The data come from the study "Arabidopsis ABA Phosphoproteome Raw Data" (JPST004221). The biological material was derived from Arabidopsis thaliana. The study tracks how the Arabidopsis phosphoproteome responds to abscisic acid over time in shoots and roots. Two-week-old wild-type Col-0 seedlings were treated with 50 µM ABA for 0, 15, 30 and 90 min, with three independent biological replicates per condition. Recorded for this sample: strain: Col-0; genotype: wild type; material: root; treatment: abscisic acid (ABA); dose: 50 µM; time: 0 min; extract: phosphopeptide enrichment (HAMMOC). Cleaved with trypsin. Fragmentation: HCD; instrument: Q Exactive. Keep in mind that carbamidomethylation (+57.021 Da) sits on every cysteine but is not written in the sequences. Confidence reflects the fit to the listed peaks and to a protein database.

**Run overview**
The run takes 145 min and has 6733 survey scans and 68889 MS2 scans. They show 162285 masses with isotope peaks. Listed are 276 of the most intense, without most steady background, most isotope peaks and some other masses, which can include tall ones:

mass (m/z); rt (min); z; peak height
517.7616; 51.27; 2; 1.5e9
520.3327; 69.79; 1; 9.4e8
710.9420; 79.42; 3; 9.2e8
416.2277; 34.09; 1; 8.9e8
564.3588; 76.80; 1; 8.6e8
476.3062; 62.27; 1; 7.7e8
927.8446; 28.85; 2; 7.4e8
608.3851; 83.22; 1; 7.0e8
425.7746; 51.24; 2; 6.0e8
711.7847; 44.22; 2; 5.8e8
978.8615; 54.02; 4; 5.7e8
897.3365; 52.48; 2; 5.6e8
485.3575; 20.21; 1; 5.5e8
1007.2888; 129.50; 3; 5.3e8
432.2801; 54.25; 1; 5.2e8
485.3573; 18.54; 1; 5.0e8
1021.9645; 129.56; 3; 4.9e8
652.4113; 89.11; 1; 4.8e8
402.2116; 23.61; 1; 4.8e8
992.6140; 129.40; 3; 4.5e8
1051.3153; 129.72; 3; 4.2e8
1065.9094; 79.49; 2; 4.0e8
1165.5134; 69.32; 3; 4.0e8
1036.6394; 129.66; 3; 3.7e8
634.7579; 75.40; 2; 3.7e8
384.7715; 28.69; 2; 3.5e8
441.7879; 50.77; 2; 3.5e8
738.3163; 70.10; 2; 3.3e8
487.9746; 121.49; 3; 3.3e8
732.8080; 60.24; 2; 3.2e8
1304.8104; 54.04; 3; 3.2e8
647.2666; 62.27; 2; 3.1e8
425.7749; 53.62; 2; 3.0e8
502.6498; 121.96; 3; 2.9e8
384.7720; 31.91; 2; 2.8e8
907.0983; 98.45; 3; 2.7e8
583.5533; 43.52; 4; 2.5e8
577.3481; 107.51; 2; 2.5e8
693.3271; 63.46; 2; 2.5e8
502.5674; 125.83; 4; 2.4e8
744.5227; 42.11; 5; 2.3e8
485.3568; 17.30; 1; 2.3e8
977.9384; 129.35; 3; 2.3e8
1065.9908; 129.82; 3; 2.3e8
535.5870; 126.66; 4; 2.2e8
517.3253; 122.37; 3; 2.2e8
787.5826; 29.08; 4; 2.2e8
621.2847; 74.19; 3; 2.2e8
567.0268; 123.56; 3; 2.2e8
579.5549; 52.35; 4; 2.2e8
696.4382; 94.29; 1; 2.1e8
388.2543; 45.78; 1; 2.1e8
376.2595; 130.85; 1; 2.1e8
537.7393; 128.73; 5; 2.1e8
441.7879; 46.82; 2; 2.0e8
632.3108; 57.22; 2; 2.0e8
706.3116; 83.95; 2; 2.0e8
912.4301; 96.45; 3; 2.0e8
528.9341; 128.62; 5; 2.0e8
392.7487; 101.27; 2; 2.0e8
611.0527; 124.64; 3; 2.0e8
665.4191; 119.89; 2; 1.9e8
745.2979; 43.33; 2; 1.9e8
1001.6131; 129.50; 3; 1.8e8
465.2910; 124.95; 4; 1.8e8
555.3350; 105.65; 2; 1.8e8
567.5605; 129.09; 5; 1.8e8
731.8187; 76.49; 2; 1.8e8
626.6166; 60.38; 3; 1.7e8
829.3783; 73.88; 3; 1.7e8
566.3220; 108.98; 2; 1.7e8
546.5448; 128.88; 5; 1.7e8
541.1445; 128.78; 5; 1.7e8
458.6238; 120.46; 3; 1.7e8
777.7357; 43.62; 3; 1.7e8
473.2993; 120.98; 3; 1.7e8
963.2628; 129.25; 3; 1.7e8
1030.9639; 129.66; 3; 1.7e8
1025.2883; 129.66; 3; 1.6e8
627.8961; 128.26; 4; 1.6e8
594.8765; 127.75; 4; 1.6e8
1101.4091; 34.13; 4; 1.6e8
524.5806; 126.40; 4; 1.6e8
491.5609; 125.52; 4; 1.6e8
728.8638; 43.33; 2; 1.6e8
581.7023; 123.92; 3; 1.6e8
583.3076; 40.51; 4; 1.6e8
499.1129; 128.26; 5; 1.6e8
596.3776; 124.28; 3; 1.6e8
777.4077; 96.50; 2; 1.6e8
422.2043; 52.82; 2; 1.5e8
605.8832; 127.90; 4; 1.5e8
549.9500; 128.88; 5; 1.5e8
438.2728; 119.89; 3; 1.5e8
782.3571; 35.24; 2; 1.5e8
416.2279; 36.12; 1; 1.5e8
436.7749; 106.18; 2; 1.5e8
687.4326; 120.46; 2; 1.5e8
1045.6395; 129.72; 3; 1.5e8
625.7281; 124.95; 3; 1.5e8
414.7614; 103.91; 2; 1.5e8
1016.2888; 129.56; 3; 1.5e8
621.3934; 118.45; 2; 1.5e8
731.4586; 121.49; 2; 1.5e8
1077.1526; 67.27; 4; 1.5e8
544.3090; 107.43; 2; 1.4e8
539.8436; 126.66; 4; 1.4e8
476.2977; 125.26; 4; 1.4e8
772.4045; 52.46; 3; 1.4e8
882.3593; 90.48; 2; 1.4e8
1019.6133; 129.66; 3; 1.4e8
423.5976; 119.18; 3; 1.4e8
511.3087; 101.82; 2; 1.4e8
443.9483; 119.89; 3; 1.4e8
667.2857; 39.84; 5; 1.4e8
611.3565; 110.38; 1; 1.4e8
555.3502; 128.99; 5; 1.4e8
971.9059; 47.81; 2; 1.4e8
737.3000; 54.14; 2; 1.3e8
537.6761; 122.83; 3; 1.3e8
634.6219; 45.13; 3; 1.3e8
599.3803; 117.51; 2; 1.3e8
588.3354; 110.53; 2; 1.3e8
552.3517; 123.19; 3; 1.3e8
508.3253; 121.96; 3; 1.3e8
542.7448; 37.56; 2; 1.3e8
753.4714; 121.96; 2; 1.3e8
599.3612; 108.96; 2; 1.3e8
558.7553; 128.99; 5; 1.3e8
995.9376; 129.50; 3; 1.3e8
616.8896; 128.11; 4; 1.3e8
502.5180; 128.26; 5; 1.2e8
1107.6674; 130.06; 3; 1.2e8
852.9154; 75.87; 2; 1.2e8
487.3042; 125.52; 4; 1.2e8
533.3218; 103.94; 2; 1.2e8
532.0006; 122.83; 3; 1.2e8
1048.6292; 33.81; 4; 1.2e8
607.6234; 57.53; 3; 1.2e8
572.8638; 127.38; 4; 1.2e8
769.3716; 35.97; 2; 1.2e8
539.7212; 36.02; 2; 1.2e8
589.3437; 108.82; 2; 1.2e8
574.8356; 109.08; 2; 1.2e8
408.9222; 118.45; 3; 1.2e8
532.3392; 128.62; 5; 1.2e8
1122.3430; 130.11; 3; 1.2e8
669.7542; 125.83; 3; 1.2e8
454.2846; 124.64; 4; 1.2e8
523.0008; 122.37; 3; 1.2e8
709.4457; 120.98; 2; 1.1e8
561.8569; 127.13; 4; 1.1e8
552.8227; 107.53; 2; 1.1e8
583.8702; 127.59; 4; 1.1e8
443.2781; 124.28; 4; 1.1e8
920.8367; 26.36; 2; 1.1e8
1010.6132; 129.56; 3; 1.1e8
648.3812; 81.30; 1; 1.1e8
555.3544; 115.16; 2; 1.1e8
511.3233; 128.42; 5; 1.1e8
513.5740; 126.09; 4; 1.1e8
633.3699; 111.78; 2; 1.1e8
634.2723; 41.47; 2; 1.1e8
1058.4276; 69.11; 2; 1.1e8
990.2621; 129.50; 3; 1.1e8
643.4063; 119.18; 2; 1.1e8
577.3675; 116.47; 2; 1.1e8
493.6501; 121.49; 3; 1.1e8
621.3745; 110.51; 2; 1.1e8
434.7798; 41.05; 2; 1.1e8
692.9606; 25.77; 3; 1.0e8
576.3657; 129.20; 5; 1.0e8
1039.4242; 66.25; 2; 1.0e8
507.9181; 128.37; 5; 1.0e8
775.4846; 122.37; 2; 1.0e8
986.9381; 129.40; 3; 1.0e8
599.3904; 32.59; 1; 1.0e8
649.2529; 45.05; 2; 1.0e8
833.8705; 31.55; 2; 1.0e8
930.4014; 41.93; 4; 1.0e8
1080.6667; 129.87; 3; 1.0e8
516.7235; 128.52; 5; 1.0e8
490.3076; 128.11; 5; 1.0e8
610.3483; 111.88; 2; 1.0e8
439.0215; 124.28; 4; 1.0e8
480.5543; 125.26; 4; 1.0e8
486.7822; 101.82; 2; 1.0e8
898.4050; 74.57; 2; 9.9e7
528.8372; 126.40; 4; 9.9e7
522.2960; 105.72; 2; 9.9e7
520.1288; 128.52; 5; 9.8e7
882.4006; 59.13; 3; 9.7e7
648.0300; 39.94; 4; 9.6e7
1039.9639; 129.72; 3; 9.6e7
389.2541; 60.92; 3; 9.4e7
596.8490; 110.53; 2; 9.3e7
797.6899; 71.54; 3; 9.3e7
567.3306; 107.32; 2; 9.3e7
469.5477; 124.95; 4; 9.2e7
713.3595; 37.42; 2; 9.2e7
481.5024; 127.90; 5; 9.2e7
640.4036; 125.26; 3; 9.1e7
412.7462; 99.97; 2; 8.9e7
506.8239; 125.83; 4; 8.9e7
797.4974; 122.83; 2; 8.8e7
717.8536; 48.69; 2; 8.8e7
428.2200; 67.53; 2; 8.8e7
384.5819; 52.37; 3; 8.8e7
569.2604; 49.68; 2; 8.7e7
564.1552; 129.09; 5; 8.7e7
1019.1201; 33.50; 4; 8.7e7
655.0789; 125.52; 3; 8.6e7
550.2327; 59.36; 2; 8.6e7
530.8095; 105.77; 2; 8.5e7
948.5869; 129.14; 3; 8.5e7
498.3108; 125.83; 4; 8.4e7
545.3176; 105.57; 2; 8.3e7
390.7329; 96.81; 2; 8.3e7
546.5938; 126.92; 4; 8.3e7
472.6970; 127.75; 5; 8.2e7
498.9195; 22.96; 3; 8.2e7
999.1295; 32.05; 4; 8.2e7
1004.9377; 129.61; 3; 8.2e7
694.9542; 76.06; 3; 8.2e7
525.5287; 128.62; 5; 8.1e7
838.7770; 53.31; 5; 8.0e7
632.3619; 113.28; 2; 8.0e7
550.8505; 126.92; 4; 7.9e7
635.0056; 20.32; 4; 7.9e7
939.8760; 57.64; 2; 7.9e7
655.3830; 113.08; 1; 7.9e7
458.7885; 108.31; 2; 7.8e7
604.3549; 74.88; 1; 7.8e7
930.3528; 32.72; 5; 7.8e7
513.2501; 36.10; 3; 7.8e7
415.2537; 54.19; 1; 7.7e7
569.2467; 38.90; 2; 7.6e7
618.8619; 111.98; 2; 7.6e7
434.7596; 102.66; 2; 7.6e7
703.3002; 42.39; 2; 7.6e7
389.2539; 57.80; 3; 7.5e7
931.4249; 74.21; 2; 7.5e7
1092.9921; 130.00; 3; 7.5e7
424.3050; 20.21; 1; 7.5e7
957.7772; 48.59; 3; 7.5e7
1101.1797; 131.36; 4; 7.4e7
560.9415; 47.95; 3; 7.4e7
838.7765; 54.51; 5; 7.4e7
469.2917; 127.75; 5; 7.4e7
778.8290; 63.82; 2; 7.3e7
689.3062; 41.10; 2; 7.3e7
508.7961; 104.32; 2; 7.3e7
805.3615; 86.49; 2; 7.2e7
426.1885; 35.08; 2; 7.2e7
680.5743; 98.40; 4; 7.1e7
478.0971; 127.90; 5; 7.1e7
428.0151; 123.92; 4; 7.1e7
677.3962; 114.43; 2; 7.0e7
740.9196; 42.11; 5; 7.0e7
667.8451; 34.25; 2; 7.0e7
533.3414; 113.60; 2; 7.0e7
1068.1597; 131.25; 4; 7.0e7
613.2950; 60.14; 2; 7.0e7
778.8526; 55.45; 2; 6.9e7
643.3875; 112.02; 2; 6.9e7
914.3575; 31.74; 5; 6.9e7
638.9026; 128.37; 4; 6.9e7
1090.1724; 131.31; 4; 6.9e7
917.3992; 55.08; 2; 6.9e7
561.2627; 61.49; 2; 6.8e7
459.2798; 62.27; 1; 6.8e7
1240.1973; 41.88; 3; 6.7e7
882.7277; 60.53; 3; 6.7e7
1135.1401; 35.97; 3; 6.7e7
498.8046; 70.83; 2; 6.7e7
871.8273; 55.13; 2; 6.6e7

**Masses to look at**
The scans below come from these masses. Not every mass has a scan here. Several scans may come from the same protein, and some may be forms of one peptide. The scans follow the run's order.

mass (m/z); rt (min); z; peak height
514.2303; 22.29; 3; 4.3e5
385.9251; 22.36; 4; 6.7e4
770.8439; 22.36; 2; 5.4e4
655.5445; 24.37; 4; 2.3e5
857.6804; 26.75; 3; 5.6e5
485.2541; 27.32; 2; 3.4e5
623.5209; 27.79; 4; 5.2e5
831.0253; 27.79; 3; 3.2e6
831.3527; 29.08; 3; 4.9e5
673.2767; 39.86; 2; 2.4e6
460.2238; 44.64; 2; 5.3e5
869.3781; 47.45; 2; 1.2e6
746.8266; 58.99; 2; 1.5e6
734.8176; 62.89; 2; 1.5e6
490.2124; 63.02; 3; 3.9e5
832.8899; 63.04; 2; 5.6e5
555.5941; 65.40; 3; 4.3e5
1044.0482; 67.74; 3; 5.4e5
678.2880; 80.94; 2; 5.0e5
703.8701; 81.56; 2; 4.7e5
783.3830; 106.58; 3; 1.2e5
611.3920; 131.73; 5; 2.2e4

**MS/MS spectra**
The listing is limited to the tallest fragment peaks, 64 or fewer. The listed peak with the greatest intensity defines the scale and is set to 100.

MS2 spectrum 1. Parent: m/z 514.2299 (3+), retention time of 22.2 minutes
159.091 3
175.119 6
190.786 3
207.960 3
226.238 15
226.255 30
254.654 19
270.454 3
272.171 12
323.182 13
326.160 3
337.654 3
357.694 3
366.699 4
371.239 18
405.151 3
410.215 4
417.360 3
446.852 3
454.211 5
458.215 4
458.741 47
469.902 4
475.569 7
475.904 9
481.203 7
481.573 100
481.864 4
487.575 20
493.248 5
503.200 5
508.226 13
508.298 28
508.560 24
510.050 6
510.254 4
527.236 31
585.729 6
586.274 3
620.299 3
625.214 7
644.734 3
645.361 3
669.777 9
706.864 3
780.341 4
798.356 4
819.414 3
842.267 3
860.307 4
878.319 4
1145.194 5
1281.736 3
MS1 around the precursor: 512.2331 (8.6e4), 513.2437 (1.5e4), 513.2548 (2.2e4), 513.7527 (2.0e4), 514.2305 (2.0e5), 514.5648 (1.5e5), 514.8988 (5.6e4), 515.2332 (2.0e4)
Ranked matches:
* WRDS(ph)PSSHHVPR, 99%
Peak identities: 175.119 -> y1 | 272.171 -> y2 | 371.239 -> y3 | 508.298 -> y4 | 254.654 -> y4^2 | 645.361 -> y5 | 323.182 -> y5^2 | 366.699 -> y6^2 | 819.414 -> y7 | 410.215 -> y7^2 | 458.741 -> y8^2 | 458.215 -> b3 | 625.214 -> b4 | 405.151 -> b6^2 | 585.729 -> b9^2 | 357.694 -> y6-H2O^2 | 493.248 -> y9-H3PO4^2 | 326.160 -> b2-NH3 | 527.236 -> b4-H3PO4 | 798.356 -> b7-H3PO4 | 878.319 -> b7-H2O | 586.274 -> b10-H3PO4^2 | 481.573 -> prec-H3PO4^3 | 508.226 -> prec-H2O^3 | 508.560 -> prec-NH3^3 | 159.091 -> Imm-W

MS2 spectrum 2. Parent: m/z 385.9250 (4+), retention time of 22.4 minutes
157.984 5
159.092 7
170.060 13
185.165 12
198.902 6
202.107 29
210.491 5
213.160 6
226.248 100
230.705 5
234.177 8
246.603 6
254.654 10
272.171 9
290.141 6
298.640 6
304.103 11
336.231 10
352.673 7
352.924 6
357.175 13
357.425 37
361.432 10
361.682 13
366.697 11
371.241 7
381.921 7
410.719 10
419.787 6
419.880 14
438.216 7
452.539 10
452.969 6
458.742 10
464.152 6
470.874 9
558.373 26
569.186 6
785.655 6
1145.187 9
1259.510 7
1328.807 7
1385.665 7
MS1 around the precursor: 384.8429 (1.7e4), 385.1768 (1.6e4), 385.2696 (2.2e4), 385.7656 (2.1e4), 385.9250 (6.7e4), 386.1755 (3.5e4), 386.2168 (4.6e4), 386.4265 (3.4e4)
The same neutral mass as scan 1, in a different charge state and at about the same time. Shared peaks include that scan's y2, y3, y4^2, y6^2 and y8^2.
Ranked matches:
* WRDS(ph)PSSHHVPR, 85%
* other, 15%
Peak identities: 272.171 -> y2 | 371.241 -> y3 | 254.654 -> y4^2 | 366.697 -> y6^2 | 458.742 -> y8^2 | 304.103 -> b4-H2O^2 | 361.432 -> prec-H3PO4^4 | 159.092 -> Imm-W | 361.682 -> prec-H3PO4^4 isotope

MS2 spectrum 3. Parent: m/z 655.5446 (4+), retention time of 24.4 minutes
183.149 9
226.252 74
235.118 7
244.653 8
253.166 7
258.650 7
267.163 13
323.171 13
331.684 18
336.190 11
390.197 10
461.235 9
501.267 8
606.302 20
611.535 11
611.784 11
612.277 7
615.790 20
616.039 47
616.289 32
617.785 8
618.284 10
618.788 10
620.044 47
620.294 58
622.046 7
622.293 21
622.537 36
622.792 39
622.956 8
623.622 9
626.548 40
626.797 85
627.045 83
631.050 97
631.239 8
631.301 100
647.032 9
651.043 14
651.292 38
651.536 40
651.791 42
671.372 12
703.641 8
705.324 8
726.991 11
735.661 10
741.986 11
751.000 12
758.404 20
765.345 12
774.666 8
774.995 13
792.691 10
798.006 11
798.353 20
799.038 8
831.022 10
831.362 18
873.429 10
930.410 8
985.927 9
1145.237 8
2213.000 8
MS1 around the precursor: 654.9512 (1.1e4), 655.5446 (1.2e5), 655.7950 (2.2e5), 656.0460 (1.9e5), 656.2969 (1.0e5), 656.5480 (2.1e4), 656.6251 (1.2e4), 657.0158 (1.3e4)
Ranked matches:
* KVAPHETEDNNTS(ph)DKDSPIANEK, 60%
* KVAPHETEDNNT(ph)SDKDSPIANEK, 30%
* KVAPHET(ph)EDNNTSDKDSPIANEK, 5%
The doubt is over which residue is modified.
Peak identities, assuming the first: 390.197 -> y3 | 461.235 -> y4 | 671.372 -> y6 | 336.190 -> y6^2 | 758.404 -> y7 | 873.429 -> y8 | 501.267 -> y9^2 | 798.006 -> y21^3 | 831.022 -> y22^3 | 267.163 -> b5^2 | 331.684 -> b6^2 | 618.284 -> b11^2 | 930.410 -> y17-H3PO4^2 | 258.650 -> b5-NH3^2 | 323.171 -> b6-NH3^2 | 631.050 -> prec-H3PO4^4 | 651.043 -> prec-H2O^4 | 651.292 -> prec-NH3^4 | 618.788 -> b11^2 isotope | 631.301 -> prec-H3PO4^4 isotope | 831.362 -> y22^3 isotope

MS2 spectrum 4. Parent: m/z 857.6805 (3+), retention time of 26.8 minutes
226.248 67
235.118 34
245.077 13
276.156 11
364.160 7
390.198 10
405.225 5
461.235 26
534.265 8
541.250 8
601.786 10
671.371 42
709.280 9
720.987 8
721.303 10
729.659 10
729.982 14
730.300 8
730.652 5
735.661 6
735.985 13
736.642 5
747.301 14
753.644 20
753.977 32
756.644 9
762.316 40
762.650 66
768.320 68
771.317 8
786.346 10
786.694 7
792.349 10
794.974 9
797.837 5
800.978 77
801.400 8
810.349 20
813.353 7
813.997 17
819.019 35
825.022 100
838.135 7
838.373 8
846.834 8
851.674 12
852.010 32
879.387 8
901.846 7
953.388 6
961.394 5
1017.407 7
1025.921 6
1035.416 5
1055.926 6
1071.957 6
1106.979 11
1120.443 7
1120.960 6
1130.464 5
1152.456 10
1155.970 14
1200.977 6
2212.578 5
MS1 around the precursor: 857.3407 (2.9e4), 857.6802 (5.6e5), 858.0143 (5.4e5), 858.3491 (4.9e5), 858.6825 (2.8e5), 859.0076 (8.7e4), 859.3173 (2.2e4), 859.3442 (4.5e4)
Ranked matches:
* VAPHETEDNNTS(ph)DKDS(ph)PIANEK, 70%
* VAPHETEDNNT(ph)SDKDS(ph)PIANEK, 30%
The doubt is over which residue is modified.
Peak identities, assuming the first: 276.156 -> y2 | 390.198 -> y3 | 461.235 -> y4 | 671.371 -> y6 | 838.373 -> y7 | 953.388 -> y8 | 541.250 -> y9^2 | 846.834 -> y14^2 | 1200.977 -> y20^2 | 800.978 -> y20^3 | 405.225 -> b4 | 534.265 -> b5 | 879.387 -> b8 | 797.837 -> y14-H3PO4^2 | 901.846 -> b16-H3PO4^2 | 825.022 -> prec-H3PO4^3 | 851.674 -> prec-H2O^3 | 852.010 -> prec-NH3^3 | 364.160 -> internal PHE | 709.280 -> internal PHETED

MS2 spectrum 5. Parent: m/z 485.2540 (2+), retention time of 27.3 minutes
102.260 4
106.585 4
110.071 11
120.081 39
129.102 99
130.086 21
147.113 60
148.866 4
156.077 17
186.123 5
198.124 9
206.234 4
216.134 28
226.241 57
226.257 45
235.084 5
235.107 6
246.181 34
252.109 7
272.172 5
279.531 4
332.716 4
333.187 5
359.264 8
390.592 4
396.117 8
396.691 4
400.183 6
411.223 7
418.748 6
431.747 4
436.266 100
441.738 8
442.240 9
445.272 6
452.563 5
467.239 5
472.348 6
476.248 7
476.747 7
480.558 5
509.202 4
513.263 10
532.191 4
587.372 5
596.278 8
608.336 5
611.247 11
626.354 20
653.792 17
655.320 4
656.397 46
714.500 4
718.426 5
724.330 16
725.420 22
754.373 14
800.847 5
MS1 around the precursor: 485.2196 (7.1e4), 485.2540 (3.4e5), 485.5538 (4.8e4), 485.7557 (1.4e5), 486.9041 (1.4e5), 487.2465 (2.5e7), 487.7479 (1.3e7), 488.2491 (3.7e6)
Ranked matches:
* SKS(ph)DLIVK, 99%
Peak identities: 147.113 -> y1 | 246.181 -> y2 | 359.264 -> y3 | 472.348 -> y4 | 587.372 -> y5 | 754.373 -> y6 | 441.738 -> y7^2 | 216.134 -> b2 | 611.247 -> b5 | 724.330 -> b6 | 129.102 -> y1-H2O | 130.086 -> y1-NH3 | 656.397 -> y6-H3PO4 | 198.124 -> b2-H2O | 400.183 -> b4-H3PO4 | 513.263 -> b5-H3PO4 | 626.354 -> b6-H3PO4 | 725.420 -> b7-H3PO4 | 436.266 -> prec-H3PO4^2 | 476.248 -> prec-H2O^2 | 396.117 -> internal S(ph)DL | 509.202 -> internal S(ph)DLI | 442.240 -> y7^2 isotope | 476.747 -> prec-H2O^2 isotope

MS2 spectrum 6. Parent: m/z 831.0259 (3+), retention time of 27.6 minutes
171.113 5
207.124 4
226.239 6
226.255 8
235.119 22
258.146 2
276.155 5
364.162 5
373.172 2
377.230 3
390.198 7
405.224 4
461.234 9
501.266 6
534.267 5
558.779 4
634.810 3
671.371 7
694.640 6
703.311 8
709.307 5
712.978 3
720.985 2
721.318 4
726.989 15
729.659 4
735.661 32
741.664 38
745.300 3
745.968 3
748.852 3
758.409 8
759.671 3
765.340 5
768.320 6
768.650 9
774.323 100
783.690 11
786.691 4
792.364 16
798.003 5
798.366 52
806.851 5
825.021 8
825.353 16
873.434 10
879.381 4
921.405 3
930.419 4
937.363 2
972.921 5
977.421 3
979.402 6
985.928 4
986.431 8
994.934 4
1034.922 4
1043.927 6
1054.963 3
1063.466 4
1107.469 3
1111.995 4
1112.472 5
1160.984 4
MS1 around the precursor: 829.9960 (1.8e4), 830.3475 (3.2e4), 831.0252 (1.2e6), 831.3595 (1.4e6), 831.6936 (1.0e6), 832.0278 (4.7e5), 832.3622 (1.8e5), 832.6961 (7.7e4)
Ranked matches:
* VAPHETEDNNTS(ph)DKDSPIANEK, 70%
* VAPHETEDNNT(ph)SDKDSPIANEK, 25%
The doubt is over which residue is modified.
Peak identities, assuming the first: 276.155 -> y2 | 390.198 -> y3 | 461.234 -> y4 | 671.371 -> y6 | 758.409 -> y7 | 873.434 -> y8 | 501.266 -> y9^2 | 558.779 -> y10^2 | 806.851 -> y14^2 | 979.402 -> y17^2 | 1043.927 -> y18^2 | 1160.984 -> y20^2 | 774.323 -> y20^3 | 798.003 -> y21^3 | 171.113 -> b2 | 405.224 -> b4 | 534.267 -> b5 | 879.381 -> b8 | 1107.469 -> b10 | 258.146 -> y2-H2O | 373.172 -> y3-NH3 | 930.419 -> y17-H3PO4^2 | 994.934 -> y18-H3PO4^2 | 1034.922 -> y18-H2O^2 | 1063.466 -> y19-H3PO4^2 | 1111.995 -> y20-H3PO4^2 | 377.230 -> a4 | 798.366 -> prec-H3PO4^3 | 825.021 -> prec-H2O^3 | 825.353 -> prec-NH3^3 | 364.162 -> internal PHE

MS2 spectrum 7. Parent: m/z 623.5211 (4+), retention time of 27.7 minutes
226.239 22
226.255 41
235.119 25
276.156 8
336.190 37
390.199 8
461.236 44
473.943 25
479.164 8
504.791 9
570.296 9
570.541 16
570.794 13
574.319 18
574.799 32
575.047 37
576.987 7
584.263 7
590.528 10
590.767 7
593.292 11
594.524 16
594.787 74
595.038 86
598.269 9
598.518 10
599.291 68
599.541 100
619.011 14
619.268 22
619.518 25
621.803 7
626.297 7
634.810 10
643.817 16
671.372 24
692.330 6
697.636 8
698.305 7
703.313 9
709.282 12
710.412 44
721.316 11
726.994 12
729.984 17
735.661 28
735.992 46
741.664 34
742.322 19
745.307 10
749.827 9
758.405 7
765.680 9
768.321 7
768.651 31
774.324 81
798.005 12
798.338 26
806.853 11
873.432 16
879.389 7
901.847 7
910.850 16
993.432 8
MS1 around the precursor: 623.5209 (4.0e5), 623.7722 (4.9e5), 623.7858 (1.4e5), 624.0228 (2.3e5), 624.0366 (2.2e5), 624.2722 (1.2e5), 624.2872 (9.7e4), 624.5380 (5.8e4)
Ranked matches:
* VAPHETEDNNTS(ph)DKDSPIANEK, 90%
* VAPHETEDNNT(ph)SDKDSPIANEK, 10%
The doubt is over which residue is modified.
Peak identities, assuming the first: 276.156 -> y2 | 390.199 -> y3 | 461.236 -> y4 | 574.319 -> y5 | 671.372 -> y6 | 336.190 -> y6^2 | 758.405 -> y7 | 873.432 -> y8 | 749.827 -> y13^2 | 806.853 -> y14^2 | 774.324 -> y20^3 | 798.005 -> y21^3 | 879.389 -> b8 | 993.432 -> b9 | 910.850 -> b16^2 | 593.292 -> y11-H3PO4^2 | 643.817 -> y12-H3PO4^2 | 798.338 -> y14-NH3^2 | 901.847 -> b16-H2O^2 | 619.268 -> prec-NH3^4 | 709.282 -> internal PHETED | 619.518 -> prec-NH3^4 isotope

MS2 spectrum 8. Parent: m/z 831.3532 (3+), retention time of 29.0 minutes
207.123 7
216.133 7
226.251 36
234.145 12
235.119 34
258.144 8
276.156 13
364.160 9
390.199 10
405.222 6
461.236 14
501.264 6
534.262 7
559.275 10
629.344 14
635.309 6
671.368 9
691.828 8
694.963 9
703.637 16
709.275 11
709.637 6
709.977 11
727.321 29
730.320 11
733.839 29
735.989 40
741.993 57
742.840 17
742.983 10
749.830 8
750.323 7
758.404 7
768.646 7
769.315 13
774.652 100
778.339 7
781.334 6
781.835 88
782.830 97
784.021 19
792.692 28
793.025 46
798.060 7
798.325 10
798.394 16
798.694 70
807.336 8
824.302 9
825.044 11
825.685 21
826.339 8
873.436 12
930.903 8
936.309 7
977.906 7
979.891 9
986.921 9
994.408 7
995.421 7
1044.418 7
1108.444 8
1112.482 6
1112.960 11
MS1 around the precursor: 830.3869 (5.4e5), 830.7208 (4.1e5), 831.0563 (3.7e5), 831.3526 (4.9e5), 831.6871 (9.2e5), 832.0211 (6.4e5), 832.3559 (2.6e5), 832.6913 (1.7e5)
Compared with scan 7, this peptide measures about 0.98 Da heavier. Recurring here: scan 7's y2, y3, y4, y6, y7, y8 and y13^2. Shifted by that mass, divided by the ion's charge: scan 7's b9 to 994.408, y14^2 to 807.336, y20^3 to 774.652.
Ranked matches:
* VAPHETEDN(deam)NT(ph)SDKDSPIANEK, 80%
* VAPHETEDNN(deam)T(ph)SDKDSPIANEK, 5%
Peak identities, assuming the first: 276.156 -> y2 | 390.199 -> y3 | 461.236 -> y4 | 671.368 -> y6 | 758.404 -> y7 | 873.436 -> y8 | 501.264 -> y9^2 | 749.830 -> y13^2 | 807.336 -> y14^2 | 979.891 -> y17^2 | 1044.418 -> y18^2 | 1112.960 -> y19^2 | 774.652 -> y20^3 | 405.222 -> b4 | 534.262 -> b5 | 635.309 -> b6 | 994.408 -> b9 | 1108.444 -> b10 | 258.144 -> y2-H2O | 798.325 -> y14-H2O^2 | 930.903 -> y17-H3PO4^2 | 995.421 -> y18-H3PO4^2 | 1112.482 -> y20-H3PO4^2 | 798.694 -> prec-H3PO4^3 | 825.685 -> prec-NH3^3 | 364.160 -> internal PHE | 709.275 -> internal PHETED

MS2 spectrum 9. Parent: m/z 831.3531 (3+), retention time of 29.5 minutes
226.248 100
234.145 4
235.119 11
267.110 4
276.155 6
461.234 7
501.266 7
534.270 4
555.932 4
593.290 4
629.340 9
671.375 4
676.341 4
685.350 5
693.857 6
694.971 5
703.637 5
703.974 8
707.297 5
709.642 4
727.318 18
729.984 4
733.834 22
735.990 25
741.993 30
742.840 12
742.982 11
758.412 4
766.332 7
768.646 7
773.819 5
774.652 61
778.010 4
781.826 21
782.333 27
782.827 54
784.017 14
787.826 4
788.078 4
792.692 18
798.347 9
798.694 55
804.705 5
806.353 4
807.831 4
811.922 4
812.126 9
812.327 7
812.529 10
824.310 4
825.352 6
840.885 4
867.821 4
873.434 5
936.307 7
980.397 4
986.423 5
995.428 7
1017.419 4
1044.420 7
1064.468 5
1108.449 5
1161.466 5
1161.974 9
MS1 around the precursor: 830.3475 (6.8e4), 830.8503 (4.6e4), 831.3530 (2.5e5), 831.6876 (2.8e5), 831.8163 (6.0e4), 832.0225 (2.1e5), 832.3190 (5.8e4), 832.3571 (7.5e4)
Compared with scan 7, this peptide measures about 0.98 Da heavier. Recurring here: scan 7's y2, y4, y6, y7 and y8. Moved by the same mass, divided by the ion's charge: scan 7's y20^3 to 774.652.
Ranked matches:
* VAPHETEDNN(deam)T(ph)SDKDSPIANEK, 50%
* VAPHETEDN(deam)NT(ph)SDKDSPIANEK, 25%
* other, 25%
Peak identities, assuming the first: 276.155 -> y2 | 461.234 -> y4 | 671.375 -> y6 | 758.412 -> y7 | 873.434 -> y8 | 501.266 -> y9^2 | 1044.420 -> y18^2 | 1161.466 -> y20^2 | 774.652 -> y20^3 | 534.270 -> b5 | 1108.449 -> b10 | 867.821 -> b15^2 | 593.290 -> y11-H2O^2 | 798.347 -> y14-H2O^2 | 995.428 -> y18-H3PO4^2 | 798.694 -> prec-H3PO4^3 | 825.352 -> prec-H2O^3 | 1161.974 -> y20^2 isotope

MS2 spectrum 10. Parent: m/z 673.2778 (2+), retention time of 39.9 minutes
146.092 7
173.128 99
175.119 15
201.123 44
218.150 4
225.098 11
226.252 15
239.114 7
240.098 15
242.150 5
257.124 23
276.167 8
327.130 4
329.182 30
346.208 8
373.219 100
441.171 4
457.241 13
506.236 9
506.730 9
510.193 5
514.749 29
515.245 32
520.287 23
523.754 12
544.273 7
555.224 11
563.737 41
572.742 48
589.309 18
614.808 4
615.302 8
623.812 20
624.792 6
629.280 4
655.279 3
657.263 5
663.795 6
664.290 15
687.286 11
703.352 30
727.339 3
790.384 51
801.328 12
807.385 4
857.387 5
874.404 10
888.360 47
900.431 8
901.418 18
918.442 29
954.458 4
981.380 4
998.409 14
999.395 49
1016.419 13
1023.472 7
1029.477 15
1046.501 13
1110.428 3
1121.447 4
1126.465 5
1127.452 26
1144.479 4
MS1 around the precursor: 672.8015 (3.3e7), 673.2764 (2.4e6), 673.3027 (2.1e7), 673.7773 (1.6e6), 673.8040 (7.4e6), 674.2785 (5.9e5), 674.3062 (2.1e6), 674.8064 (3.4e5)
Ranked matches:
* SHS(ph)FSLSDTER, 85%
* other, 15%
Peak identities: 175.119 -> y1 | 807.385 -> y7 | 954.458 -> y8 | 1121.447 -> y9 | 225.098 -> b2 | 1023.472 -> y9-H3PO4

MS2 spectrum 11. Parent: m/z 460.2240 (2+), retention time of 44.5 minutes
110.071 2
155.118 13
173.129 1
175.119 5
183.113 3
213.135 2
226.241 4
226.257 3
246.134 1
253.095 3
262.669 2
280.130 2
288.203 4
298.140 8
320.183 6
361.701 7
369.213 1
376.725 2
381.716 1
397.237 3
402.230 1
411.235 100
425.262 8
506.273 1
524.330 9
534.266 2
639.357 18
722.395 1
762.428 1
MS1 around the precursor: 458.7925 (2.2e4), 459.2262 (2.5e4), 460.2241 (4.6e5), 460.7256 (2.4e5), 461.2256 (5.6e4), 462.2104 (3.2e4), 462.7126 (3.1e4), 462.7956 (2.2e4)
Ranked matches:
* VT(ph)VHDIR, 55%
* VT(ph)VDHIR, 25%
* other, 20%
These differ by one swap of neighbours.
Peak identities, assuming the first: 175.119 -> y1 | 288.203 -> y2 | 639.357 -> y5 | 320.183 -> y5^2 | 722.395 -> y6-H3PO4 | 361.701 -> y6-H3PO4^2 | 183.113 -> b2-H3PO4 | 534.266 -> b5-H3PO4 | 253.095 -> a2 | 411.235 -> prec-H3PO4^2 | 110.071 -> Imm-H

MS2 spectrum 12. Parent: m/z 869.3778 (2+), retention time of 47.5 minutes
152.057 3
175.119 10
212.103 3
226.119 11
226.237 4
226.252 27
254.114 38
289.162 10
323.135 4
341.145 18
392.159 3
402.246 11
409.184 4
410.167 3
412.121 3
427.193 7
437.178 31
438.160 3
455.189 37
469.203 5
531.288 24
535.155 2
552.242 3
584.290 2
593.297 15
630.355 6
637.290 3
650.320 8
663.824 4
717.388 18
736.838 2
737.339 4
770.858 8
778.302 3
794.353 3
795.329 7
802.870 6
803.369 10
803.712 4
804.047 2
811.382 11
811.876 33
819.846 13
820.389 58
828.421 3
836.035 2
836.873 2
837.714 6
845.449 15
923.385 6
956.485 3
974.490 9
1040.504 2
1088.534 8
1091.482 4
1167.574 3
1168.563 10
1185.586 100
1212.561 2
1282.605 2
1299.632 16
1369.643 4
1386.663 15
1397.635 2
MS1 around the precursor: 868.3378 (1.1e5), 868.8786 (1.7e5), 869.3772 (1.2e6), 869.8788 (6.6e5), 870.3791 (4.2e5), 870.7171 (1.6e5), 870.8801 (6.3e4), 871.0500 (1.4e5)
Ranked matches:
* (ac)-T(ph)QSNPNEQSVELNR, 99%
Peak identities: 175.119 -> y1 | 289.162 -> y2 | 402.246 -> y3 | 531.288 -> y4 | 630.355 -> y5 | 717.388 -> y6 | 845.449 -> y7 | 974.490 -> y8 | 1088.534 -> y9 | 1185.586 -> y10 | 593.297 -> y10^2 | 1299.632 -> y11 | 650.320 -> y11^2 | 1386.663 -> y12 | 828.421 -> y7-NH3 | 956.485 -> y8-H2O | 1167.574 -> y10-H2O | 1168.563 -> y10-NH3 | 584.290 -> y10-H2O^2 | 1282.605 -> y11-NH3 | 1369.643 -> y12-NH3 | 254.114 -> b2-H3PO4 | 341.145 -> b3-H3PO4 | 455.189 -> b4-H3PO4 | 535.155 -> b4-H2O | 552.242 -> b5-H3PO4 | 795.329 -> b7-H3PO4 | 923.385 -> b8-H3PO4 | 820.389 -> prec-H3PO4^2 | 212.103 -> internal NP | 427.193 -> internal QSNP | 469.203 -> internal PNEQ

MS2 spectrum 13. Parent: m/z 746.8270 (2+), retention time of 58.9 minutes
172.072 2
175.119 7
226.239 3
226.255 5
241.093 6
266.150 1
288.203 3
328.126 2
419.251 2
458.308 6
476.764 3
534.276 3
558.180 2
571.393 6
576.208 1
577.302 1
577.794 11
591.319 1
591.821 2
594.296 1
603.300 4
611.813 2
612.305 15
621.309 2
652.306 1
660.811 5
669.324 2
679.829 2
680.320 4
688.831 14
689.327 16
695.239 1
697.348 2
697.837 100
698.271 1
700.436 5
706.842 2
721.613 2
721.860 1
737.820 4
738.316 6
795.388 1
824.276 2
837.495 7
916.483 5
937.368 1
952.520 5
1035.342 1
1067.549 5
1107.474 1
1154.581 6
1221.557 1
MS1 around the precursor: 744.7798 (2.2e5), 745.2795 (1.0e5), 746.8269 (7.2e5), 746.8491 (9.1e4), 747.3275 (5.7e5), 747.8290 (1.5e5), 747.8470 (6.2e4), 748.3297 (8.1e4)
Ranked matches:
* S(ph)STS(ph)GNVLEGLLR, 40%
* SS(ph)TS(ph)GNVLEGLLR, 15%
* S(ph)ST(ph)SGNVLEGLLR, 10%
* SST(ph)S(ph)GNVLEGLLR, 10%
* other, 25%
The doubt is over which residue is modified.
Peak identities, assuming the first: 175.119 -> y1 | 288.203 -> y2 | 458.308 -> y4 | 700.436 -> y6 | 1035.342 -> b9 | 695.239 -> b7-H3PO4 | 937.368 -> b9-H3PO4 | 1107.474 -> b11-H3PO4 | 697.837 -> prec-H3PO4^2 | 737.820 -> prec-H2O^2 | 738.316 -> prec-NH3^2 | 172.072 -> internal GN

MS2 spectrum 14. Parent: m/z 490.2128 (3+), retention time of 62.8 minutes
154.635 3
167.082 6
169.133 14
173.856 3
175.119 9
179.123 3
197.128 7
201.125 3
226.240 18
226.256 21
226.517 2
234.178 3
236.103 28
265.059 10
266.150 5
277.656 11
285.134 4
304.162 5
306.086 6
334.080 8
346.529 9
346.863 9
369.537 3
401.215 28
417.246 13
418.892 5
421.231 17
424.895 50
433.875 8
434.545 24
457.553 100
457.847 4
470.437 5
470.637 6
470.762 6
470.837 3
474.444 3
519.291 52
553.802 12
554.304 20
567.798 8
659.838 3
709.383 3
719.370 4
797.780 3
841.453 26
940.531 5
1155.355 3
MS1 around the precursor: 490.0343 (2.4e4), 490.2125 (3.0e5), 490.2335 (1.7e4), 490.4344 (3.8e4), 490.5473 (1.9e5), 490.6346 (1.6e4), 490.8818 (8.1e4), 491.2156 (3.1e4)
Ranked matches:
* S(ph)PS(ph)PVSSIHLER, 99%
Peak identities: 175.119 -> y1 | 304.162 -> y2 | 417.246 -> y3 | 554.304 -> y4 | 277.656 -> y4^2 | 841.453 -> y7 | 421.231 -> y7^2 | 470.762 -> y8^2 | 519.291 -> y9^2 | 346.529 -> y9^3 | 434.545 -> y11^3 | 265.059 -> b2 | 553.802 -> y10-H3PO4^2 | 167.082 -> b2-H3PO4 | 334.080 -> b3-H3PO4 | 457.553 -> prec-H3PO4^3 | 169.133 -> internal PV-CO | 197.128 -> internal PV | 201.125 -> internal SI | 346.863 -> y9^3 isotope

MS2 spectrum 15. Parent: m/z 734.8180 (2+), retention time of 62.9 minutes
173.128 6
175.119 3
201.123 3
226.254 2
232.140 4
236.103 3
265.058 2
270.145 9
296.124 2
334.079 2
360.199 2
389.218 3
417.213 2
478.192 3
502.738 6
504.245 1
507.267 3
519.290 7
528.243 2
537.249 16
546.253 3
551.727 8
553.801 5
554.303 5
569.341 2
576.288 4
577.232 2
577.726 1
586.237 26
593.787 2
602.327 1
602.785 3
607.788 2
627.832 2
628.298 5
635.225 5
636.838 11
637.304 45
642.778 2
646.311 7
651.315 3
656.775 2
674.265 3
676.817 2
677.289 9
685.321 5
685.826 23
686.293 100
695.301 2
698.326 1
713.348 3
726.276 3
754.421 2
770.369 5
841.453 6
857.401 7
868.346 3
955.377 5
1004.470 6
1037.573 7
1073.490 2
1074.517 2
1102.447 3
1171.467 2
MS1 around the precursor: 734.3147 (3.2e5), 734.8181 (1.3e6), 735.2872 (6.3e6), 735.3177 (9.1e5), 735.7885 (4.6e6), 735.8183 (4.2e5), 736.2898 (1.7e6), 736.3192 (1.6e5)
Same neutral mass as scan 14, at another charge and at about the same time. The peaks in common include scan 14's b2, y1, y4, y7 and y9^2.
Ranked matches:
* S(ph)PS(ph)PVSSIHLER, 99%
Peak identities: 175.119 -> y1 | 554.303 -> y4 | 754.421 -> y6 | 841.453 -> y7 | 1037.573 -> y9 | 519.290 -> y9^2 | 602.785 -> y10^2 | 651.315 -> y11^2 | 265.058 -> b2 | 553.801 -> y10-H3PO4^2 | 593.787 -> y10-H2O^2 | 602.327 -> y11-H3PO4^2 | 334.079 -> b3-H3PO4 | 685.826 -> prec-H3PO4^2

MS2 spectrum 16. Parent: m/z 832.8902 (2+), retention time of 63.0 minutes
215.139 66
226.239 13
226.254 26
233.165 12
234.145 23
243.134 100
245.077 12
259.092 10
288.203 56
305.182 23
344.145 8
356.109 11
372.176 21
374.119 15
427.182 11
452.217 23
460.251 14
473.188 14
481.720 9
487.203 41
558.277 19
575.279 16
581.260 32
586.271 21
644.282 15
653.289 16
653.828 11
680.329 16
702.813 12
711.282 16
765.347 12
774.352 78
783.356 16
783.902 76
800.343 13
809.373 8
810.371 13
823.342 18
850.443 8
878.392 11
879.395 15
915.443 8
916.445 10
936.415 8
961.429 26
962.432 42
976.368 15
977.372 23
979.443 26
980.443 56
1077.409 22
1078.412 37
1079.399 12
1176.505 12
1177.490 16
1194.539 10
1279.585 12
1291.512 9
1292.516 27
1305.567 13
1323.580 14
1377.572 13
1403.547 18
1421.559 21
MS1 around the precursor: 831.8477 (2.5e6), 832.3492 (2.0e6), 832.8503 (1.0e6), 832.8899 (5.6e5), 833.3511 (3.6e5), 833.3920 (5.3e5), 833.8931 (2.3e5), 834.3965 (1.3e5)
Ranked matches:
* FLTQS(ph)GTFKDGDLR, 65%
* FLT(ph)QSGTFKDGDLR, 15%
* FLTQSGT(ph)FKDGDLR, 10%
The doubt is over which residue is modified.
Peak identities, assuming the first: 288.203 -> y2 | 460.251 -> y4 | 575.279 -> y5 | 850.443 -> y7 | 702.813 -> y12^2 | 1377.572 -> b12 | 653.828 -> y12-H3PO4^2 | 1279.585 -> b12-H3PO4 | 233.165 -> a2 | 783.902 -> prec-H3PO4^2

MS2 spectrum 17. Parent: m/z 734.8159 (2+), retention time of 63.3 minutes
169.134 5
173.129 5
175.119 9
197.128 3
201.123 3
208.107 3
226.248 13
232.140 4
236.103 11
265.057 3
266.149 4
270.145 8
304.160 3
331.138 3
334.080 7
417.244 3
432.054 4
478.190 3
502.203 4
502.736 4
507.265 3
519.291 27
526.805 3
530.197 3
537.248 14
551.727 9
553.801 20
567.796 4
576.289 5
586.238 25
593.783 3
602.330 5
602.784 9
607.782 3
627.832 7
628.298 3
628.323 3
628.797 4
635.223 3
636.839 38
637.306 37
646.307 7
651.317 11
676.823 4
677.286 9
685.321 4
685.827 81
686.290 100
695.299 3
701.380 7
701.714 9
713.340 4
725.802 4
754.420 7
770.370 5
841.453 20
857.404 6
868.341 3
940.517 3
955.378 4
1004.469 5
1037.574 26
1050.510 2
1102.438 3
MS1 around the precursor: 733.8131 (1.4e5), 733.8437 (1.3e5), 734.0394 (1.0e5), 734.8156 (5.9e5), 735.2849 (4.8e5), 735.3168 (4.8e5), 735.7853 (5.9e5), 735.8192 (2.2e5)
Same neutral mass as scan 14, at another charge. Shared peaks include scan 14's b2, y1, y2, y3, y7 and y9^2.
Ranked matches:
* S(ph)PS(ph)PVSSIHLER, 99%
Peak identities: 175.119 -> y1 | 304.160 -> y2 | 417.244 -> y3 | 754.420 -> y6 | 841.453 -> y7 | 940.517 -> y8 | 1037.574 -> y9 | 519.291 -> y9^2 | 602.784 -> y10^2 | 651.317 -> y11^2 | 265.057 -> b2 | 432.054 -> b3 | 553.801 -> y10-H3PO4^2 | 593.783 -> y10-H2O^2 | 602.330 -> y11-H3PO4^2 | 334.080 -> b3-H3PO4 | 530.197 -> b5-H3PO4 | 685.827 -> prec-H3PO4^2 | 725.802 -> prec-H2O^2

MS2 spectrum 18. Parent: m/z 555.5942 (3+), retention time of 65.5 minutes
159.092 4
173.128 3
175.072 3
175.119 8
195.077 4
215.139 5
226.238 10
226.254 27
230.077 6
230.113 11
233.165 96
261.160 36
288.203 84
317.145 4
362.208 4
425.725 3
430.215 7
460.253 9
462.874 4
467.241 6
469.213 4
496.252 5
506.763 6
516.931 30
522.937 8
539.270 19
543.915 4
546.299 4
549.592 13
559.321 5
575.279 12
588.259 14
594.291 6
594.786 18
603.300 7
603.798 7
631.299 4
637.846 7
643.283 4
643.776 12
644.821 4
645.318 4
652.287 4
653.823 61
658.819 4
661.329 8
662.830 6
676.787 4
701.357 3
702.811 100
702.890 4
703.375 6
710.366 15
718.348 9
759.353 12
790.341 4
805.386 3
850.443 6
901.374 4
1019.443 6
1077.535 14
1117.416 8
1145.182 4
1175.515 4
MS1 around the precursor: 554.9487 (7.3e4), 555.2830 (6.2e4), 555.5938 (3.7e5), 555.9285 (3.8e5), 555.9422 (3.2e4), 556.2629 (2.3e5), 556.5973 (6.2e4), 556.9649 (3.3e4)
Ranked matches:
* FLTQSGT(ph)FKDGDLR, 50%
* FLTQS(ph)GTFKDGDLR, 45%
The doubt is over which residue is modified.
Peak identities, assuming the first: 175.119 -> y1 | 288.203 -> y2 | 460.253 -> y4 | 575.279 -> y5 | 703.375 -> y6 | 850.443 -> y7 | 425.725 -> y7^2 | 1175.515 -> y10 | 588.259 -> y10^2 | 652.287 -> y11^2 | 702.811 -> y12^2 | 759.353 -> y13^2 | 261.160 -> b2 | 362.208 -> b3 | 467.241 -> y8-H3PO4^2 | 1077.535 -> y10-H3PO4 | 539.270 -> y10-H3PO4^2 | 603.300 -> y11-H3PO4^2 | 643.283 -> y11-H2O^2 | 643.776 -> y11-NH3^2 | 653.823 -> y12-H3PO4^2 | 710.366 -> y13-H3PO4^2 | 233.165 -> a2 | 522.937 -> prec-H3PO4^3 | 549.592 -> prec-H2O^3 | 215.139 -> internal LT | 230.113 -> internal TQ | 317.145 -> internal TQS | 603.798 -> y11-H3PO4^2 isotope

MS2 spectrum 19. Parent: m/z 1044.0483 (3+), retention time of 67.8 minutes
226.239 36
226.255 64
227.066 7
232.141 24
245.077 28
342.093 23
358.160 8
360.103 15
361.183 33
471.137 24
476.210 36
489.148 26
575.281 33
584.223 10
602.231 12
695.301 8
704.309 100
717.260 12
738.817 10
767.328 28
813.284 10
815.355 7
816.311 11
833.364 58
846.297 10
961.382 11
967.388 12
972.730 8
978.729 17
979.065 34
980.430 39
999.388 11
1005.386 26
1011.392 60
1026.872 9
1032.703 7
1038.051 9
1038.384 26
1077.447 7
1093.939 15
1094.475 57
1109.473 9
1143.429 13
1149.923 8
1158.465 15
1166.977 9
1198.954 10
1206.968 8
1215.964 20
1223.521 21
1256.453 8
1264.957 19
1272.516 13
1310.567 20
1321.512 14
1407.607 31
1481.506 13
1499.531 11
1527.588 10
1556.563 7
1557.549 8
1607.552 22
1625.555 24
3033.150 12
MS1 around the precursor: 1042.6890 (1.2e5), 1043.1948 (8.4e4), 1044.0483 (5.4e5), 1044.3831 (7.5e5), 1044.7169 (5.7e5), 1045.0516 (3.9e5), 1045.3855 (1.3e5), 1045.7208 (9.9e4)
Ranked matches:
* EDDELDESRS(ph)NEGS(ph)PSENFEEVDEGR, 50%
* EDDELDES(ph)RSNEGS(ph)PSENFEEVDEGR, 40%
* EDDELDES(ph)RS(ph)NEGSPSENFEEVDEGR, 5%
The doubt is over which residue is modified.
Peak identities, assuming the first: 232.141 -> y2 | 361.183 -> y3 | 476.210 -> y4 | 575.281 -> y5 | 704.309 -> y6 | 833.364 -> y7 | 980.430 -> y8 | 1094.475 -> y9 | 1223.521 -> y10 | 1310.567 -> y11 | 1407.607 -> y12 | 816.311 -> y14^2 | 1264.957 -> y21^2 | 1321.512 -> y22^2 | 245.077 -> b2 | 360.103 -> b3 | 489.148 -> b4 | 602.231 -> b5 | 717.260 -> b6 | 846.297 -> b7 | 1256.453 -> b10 | 1499.531 -> b12 | 1556.563 -> b13 | 815.355 -> y7-H2O | 1077.447 -> y9-NH3 | 695.301 -> y12-H2O^2 | 1557.549 -> y13-NH3 | 738.817 -> y13-H3PO4^2 | 767.328 -> y14-H3PO4^2 | 1093.939 -> y19-H3PO4^2 | 1215.964 -> y21-H3PO4^2 | 227.066 -> b2-H2O | 342.093 -> b3-H2O | 471.137 -> b4-H2O | 584.223 -> b5-H2O | 1158.465 -> b10-H3PO4 | 1272.516 -> b11-H3PO4 | 1481.506 -> b12-H2O | 1625.555 -> b14-H3PO4 | 813.284 -> b14-H3PO4^2 | 1026.872 -> b18-H3PO4^2 | 1011.392 -> prec-H3PO4^3 | 1038.051 -> prec-H2O^3 | 1038.384 -> prec-NH3^3 | 358.160 -> internal DEL

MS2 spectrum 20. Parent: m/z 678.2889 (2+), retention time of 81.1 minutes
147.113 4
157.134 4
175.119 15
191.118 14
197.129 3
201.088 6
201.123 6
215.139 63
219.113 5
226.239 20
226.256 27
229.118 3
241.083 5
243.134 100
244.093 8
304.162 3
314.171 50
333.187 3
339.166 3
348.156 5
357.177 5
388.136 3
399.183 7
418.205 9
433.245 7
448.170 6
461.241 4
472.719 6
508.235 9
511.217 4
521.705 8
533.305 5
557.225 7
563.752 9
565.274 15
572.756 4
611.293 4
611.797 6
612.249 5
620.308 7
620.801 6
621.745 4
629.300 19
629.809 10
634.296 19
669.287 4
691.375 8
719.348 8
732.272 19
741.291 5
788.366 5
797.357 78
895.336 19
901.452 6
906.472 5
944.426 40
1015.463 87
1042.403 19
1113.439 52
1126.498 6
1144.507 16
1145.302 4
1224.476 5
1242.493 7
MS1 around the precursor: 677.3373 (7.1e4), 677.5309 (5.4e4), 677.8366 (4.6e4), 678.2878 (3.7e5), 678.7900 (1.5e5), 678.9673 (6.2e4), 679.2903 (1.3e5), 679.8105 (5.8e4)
Ranked matches:
* IEAFYS(ph)FNER, 99%
Peak identities: 175.119 -> y1 | 304.162 -> y2 | 418.205 -> y3 | 565.274 -> y4 | 732.272 -> y5 | 895.336 -> y6 | 448.170 -> y6^2 | 1042.403 -> y7 | 521.705 -> y7^2 | 1113.439 -> y8 | 557.225 -> y8^2 | 1242.493 -> y9 | 621.745 -> y9^2 | 243.134 -> b2 | 314.171 -> b3 | 461.241 -> b4 | 634.296 -> y5-H3PO4 | 797.357 -> y6-H3PO4 | 399.183 -> y6-H3PO4^2 | 944.426 -> y7-H3PO4 | 472.719 -> y7-H3PO4^2 | 1015.463 -> y8-H3PO4 | 508.235 -> y8-H3PO4^2 | 1144.507 -> y9-H3PO4 | 1224.476 -> y9-H2O | 572.756 -> y9-H3PO4^2 | 215.139 -> a2 | 433.245 -> a4 | 629.300 -> prec-H3PO4^2 | 669.287 -> prec-H2O^2 | 191.118 -> internal AF-CO | 201.088 -> internal EA | 219.113 -> internal AF | 244.093 -> internal NE | 348.156 -> internal EAF | 511.217 -> internal EAFY

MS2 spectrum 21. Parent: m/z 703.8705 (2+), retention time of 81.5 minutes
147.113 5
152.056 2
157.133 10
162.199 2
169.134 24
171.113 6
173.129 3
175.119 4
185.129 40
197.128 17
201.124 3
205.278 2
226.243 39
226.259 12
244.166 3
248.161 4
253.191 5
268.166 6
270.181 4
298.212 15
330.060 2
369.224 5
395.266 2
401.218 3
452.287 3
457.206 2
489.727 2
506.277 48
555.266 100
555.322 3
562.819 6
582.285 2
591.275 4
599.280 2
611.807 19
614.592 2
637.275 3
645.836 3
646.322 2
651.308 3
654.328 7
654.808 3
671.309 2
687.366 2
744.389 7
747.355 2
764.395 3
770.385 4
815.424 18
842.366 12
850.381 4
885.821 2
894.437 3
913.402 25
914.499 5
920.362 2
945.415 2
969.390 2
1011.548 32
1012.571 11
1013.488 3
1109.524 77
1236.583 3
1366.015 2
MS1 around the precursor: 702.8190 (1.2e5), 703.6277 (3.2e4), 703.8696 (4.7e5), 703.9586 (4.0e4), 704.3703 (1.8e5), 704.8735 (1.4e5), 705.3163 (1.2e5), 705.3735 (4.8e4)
Ranked matches:
* LAIPVAGEQS(ph)ITK, 95%
* LAIPVAGEQSIT(ph)K, 5%
The doubt is over which residue is modified.
Peak identities, assuming the first: 147.113 -> y1 | 248.161 -> y2 | 842.366 -> y7 | 913.402 -> y8 | 457.206 -> y8^2 | 1109.524 -> y10 | 555.266 -> y10^2 | 611.807 -> y11^2 | 185.129 -> b2 | 298.212 -> b3 | 395.266 -> b4 | 687.366 -> y6-H3PO4 | 744.389 -> y7-H3PO4 | 815.424 -> y8-H3PO4 | 914.499 -> y9-H3PO4 | 1011.548 -> y10-H3PO4 | 506.277 -> y10-H3PO4^2 | 562.819 -> y11-H3PO4^2 | 157.133 -> a2 | 169.134 -> internal PV-CO | 171.113 -> internal VA | 197.128 -> internal PV | 268.166 -> internal PVA | 582.285 -> internal PVAGEQ

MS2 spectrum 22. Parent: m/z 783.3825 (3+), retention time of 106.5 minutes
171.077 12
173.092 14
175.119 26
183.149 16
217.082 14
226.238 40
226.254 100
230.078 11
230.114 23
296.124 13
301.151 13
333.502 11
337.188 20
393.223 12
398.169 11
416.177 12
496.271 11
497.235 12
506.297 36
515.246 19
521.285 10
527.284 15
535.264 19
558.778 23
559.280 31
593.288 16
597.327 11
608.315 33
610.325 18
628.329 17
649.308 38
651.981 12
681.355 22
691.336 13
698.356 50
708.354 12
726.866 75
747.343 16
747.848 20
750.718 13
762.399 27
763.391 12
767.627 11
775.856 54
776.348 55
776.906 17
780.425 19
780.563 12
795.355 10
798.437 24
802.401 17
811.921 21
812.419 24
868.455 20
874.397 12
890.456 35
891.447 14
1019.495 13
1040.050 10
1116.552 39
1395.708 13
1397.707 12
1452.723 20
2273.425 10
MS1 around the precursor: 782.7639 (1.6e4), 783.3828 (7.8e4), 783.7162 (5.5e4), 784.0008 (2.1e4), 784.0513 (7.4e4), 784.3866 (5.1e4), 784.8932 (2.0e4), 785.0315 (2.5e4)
Ranked matches:
* TAGADVLAVGPLS(ph)PEQINSCLR, 99%
Peak identities: 175.119 -> y1 | 535.264 -> y4 | 649.308 -> y5 | 762.399 -> y6 | 890.456 -> y7 | 1019.495 -> y8 | 1116.552 -> y9 | 558.778 -> y9^2 | 747.343 -> y12^2 | 775.856 -> y13^2 | 173.092 -> b2 | 230.114 -> b3 | 301.151 -> b4 | 416.177 -> b5 | 515.246 -> b6 | 628.329 -> b7 | 798.437 -> b9 | 593.288 -> y10-H3PO4^2 | 1395.708 -> y12-H3PO4 | 698.356 -> y12-H3PO4^2 | 1452.723 -> y13-H3PO4 | 726.866 -> y13-H3PO4^2 | 811.921 -> y15-H3PO4^2 | 868.455 -> y16-H3PO4^2 | 398.169 -> b5-H2O | 497.235 -> b6-H2O | 610.325 -> b7-H2O | 681.355 -> b8-H2O | 780.425 -> b9-H2O | 750.718 -> prec-H3PO4^3 | 559.280 -> y9^2 isotope | 747.848 -> y12^2 isotope | 812.419 -> y15-H3PO4^2 isotope

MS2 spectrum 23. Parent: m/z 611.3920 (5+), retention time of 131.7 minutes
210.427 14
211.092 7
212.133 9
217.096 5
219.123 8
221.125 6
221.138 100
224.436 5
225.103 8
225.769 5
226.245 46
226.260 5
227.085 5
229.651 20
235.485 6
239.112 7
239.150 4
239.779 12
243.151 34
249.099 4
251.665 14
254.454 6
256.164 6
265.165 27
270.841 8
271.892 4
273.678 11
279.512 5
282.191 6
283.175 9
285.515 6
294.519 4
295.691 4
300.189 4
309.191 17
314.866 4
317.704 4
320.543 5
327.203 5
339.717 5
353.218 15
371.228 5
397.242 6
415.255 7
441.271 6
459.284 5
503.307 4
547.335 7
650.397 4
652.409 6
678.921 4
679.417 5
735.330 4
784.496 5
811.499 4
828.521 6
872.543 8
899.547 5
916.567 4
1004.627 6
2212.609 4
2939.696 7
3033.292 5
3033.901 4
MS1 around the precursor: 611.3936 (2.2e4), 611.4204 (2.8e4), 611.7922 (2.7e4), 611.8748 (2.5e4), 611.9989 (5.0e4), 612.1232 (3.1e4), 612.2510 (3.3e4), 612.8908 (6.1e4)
Ranked matches: no reliable match

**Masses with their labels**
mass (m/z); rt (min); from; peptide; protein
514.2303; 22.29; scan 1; WRDS(ph)PSSHHVPR; Uncharacterized protein T25B15_20 (Q9FT57)
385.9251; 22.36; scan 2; WRDS(ph)PSSHHVPR; Uncharacterized protein T25B15_20 (Q9FT57)
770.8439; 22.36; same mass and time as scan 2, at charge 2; WRDS(ph)PSSHHVPR; Uncharacterized protein T25B15_20 (Q9FT57)
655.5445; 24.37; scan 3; KVAPHETEDNNTS(ph)DKDSPIANEK (site uncertain); UVH3
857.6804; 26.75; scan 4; VAPHETEDNNTS(ph)DKDS(ph)PIANEK (site uncertain); UVH3
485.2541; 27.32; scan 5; SKS(ph)DLIVK; Uncharacterized protein T25B15_20 (Q9FT57)
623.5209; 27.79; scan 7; VAPHETEDNNTS(ph)DKDSPIANEK (site uncertain); UVH3
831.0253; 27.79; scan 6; VAPHETEDNNTS(ph)DKDSPIANEK (site uncertain); UVH3
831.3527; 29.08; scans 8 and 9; VAPHETEDN(deam)NT(ph)SDKDSPIANEK (uncertain); UVH3
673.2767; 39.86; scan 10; SHS(ph)FSLSDTER; Uncharacterized protein T25B15_20 (Q9FT57)
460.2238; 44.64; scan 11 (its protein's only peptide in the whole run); VT(ph)VHDIR (uncertain); GALS2, if the peptide is right (rests on one peptide)
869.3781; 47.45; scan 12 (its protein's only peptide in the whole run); (ac)-T(ph)QSNPNEQSVELNR; psbL (rests on one peptide)
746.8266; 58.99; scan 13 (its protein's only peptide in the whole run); S(ph)STS(ph)GNVLEGLLR (only a guess); Alpha/beta-Hydrolases superfamily protein (F4JUP6), if the peptide is right (rests on one peptide)
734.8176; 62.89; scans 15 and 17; S(ph)PS(ph)PVSSIHLER; Uncharacterized protein T25B15_20 (Q9FT57)
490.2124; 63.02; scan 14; S(ph)PS(ph)PVSSIHLER; Uncharacterized protein T25B15_20 (Q9FT57)
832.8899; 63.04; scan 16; FLTQS(ph)GTFKDGDLR (site uncertain); MKK2 (or a close relative)
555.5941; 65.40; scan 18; FLTQSGT(ph)FKDGDLR (site uncertain); MKK2 (or a close relative)
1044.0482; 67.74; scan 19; EDDELDESRS(ph)NEGS(ph)PSENFEEVDEGR (site uncertain); UVH3
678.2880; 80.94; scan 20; IEAFYS(ph)FNER; UVH3
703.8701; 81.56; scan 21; LAIPVAGEQS(ph)ITK (site uncertain); MKK2
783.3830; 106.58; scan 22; TAGADVLAVGPLS(ph)PEQINSCLR; Uncharacterized protein T25B15_20 (Q9FT57)
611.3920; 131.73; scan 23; unassigned; -

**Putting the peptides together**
- Scans 1, 2, 5, 10, 14, 15, 17 and 22: 5 peptides of Uncharacterized protein T25B15_20 (T25B15_20, Q9FT57). These scans cover residues 33-44, 482-493, 1029-1050, 1480-1487 and 1522-1532 of its 1677 residues.
- Scans 3, 4, 6, 7, 8, 19 and 20: 4 peptides of DNA repair protein UVH3 (UVH3, Q9ATY5). These scans cover residues 1182-1191, 1231-1253 and 1330-1355 of its 1479 residues. Scan 9 may belong here too.
- Scans 16, 18 and 21: 2 peptides of Mitogen-activated protein kinase kinase 2 (MKK2, Q9S7U9). These scans cover residues 12-38 of its 363 residues. 1 of the peptides could also come from a close relative.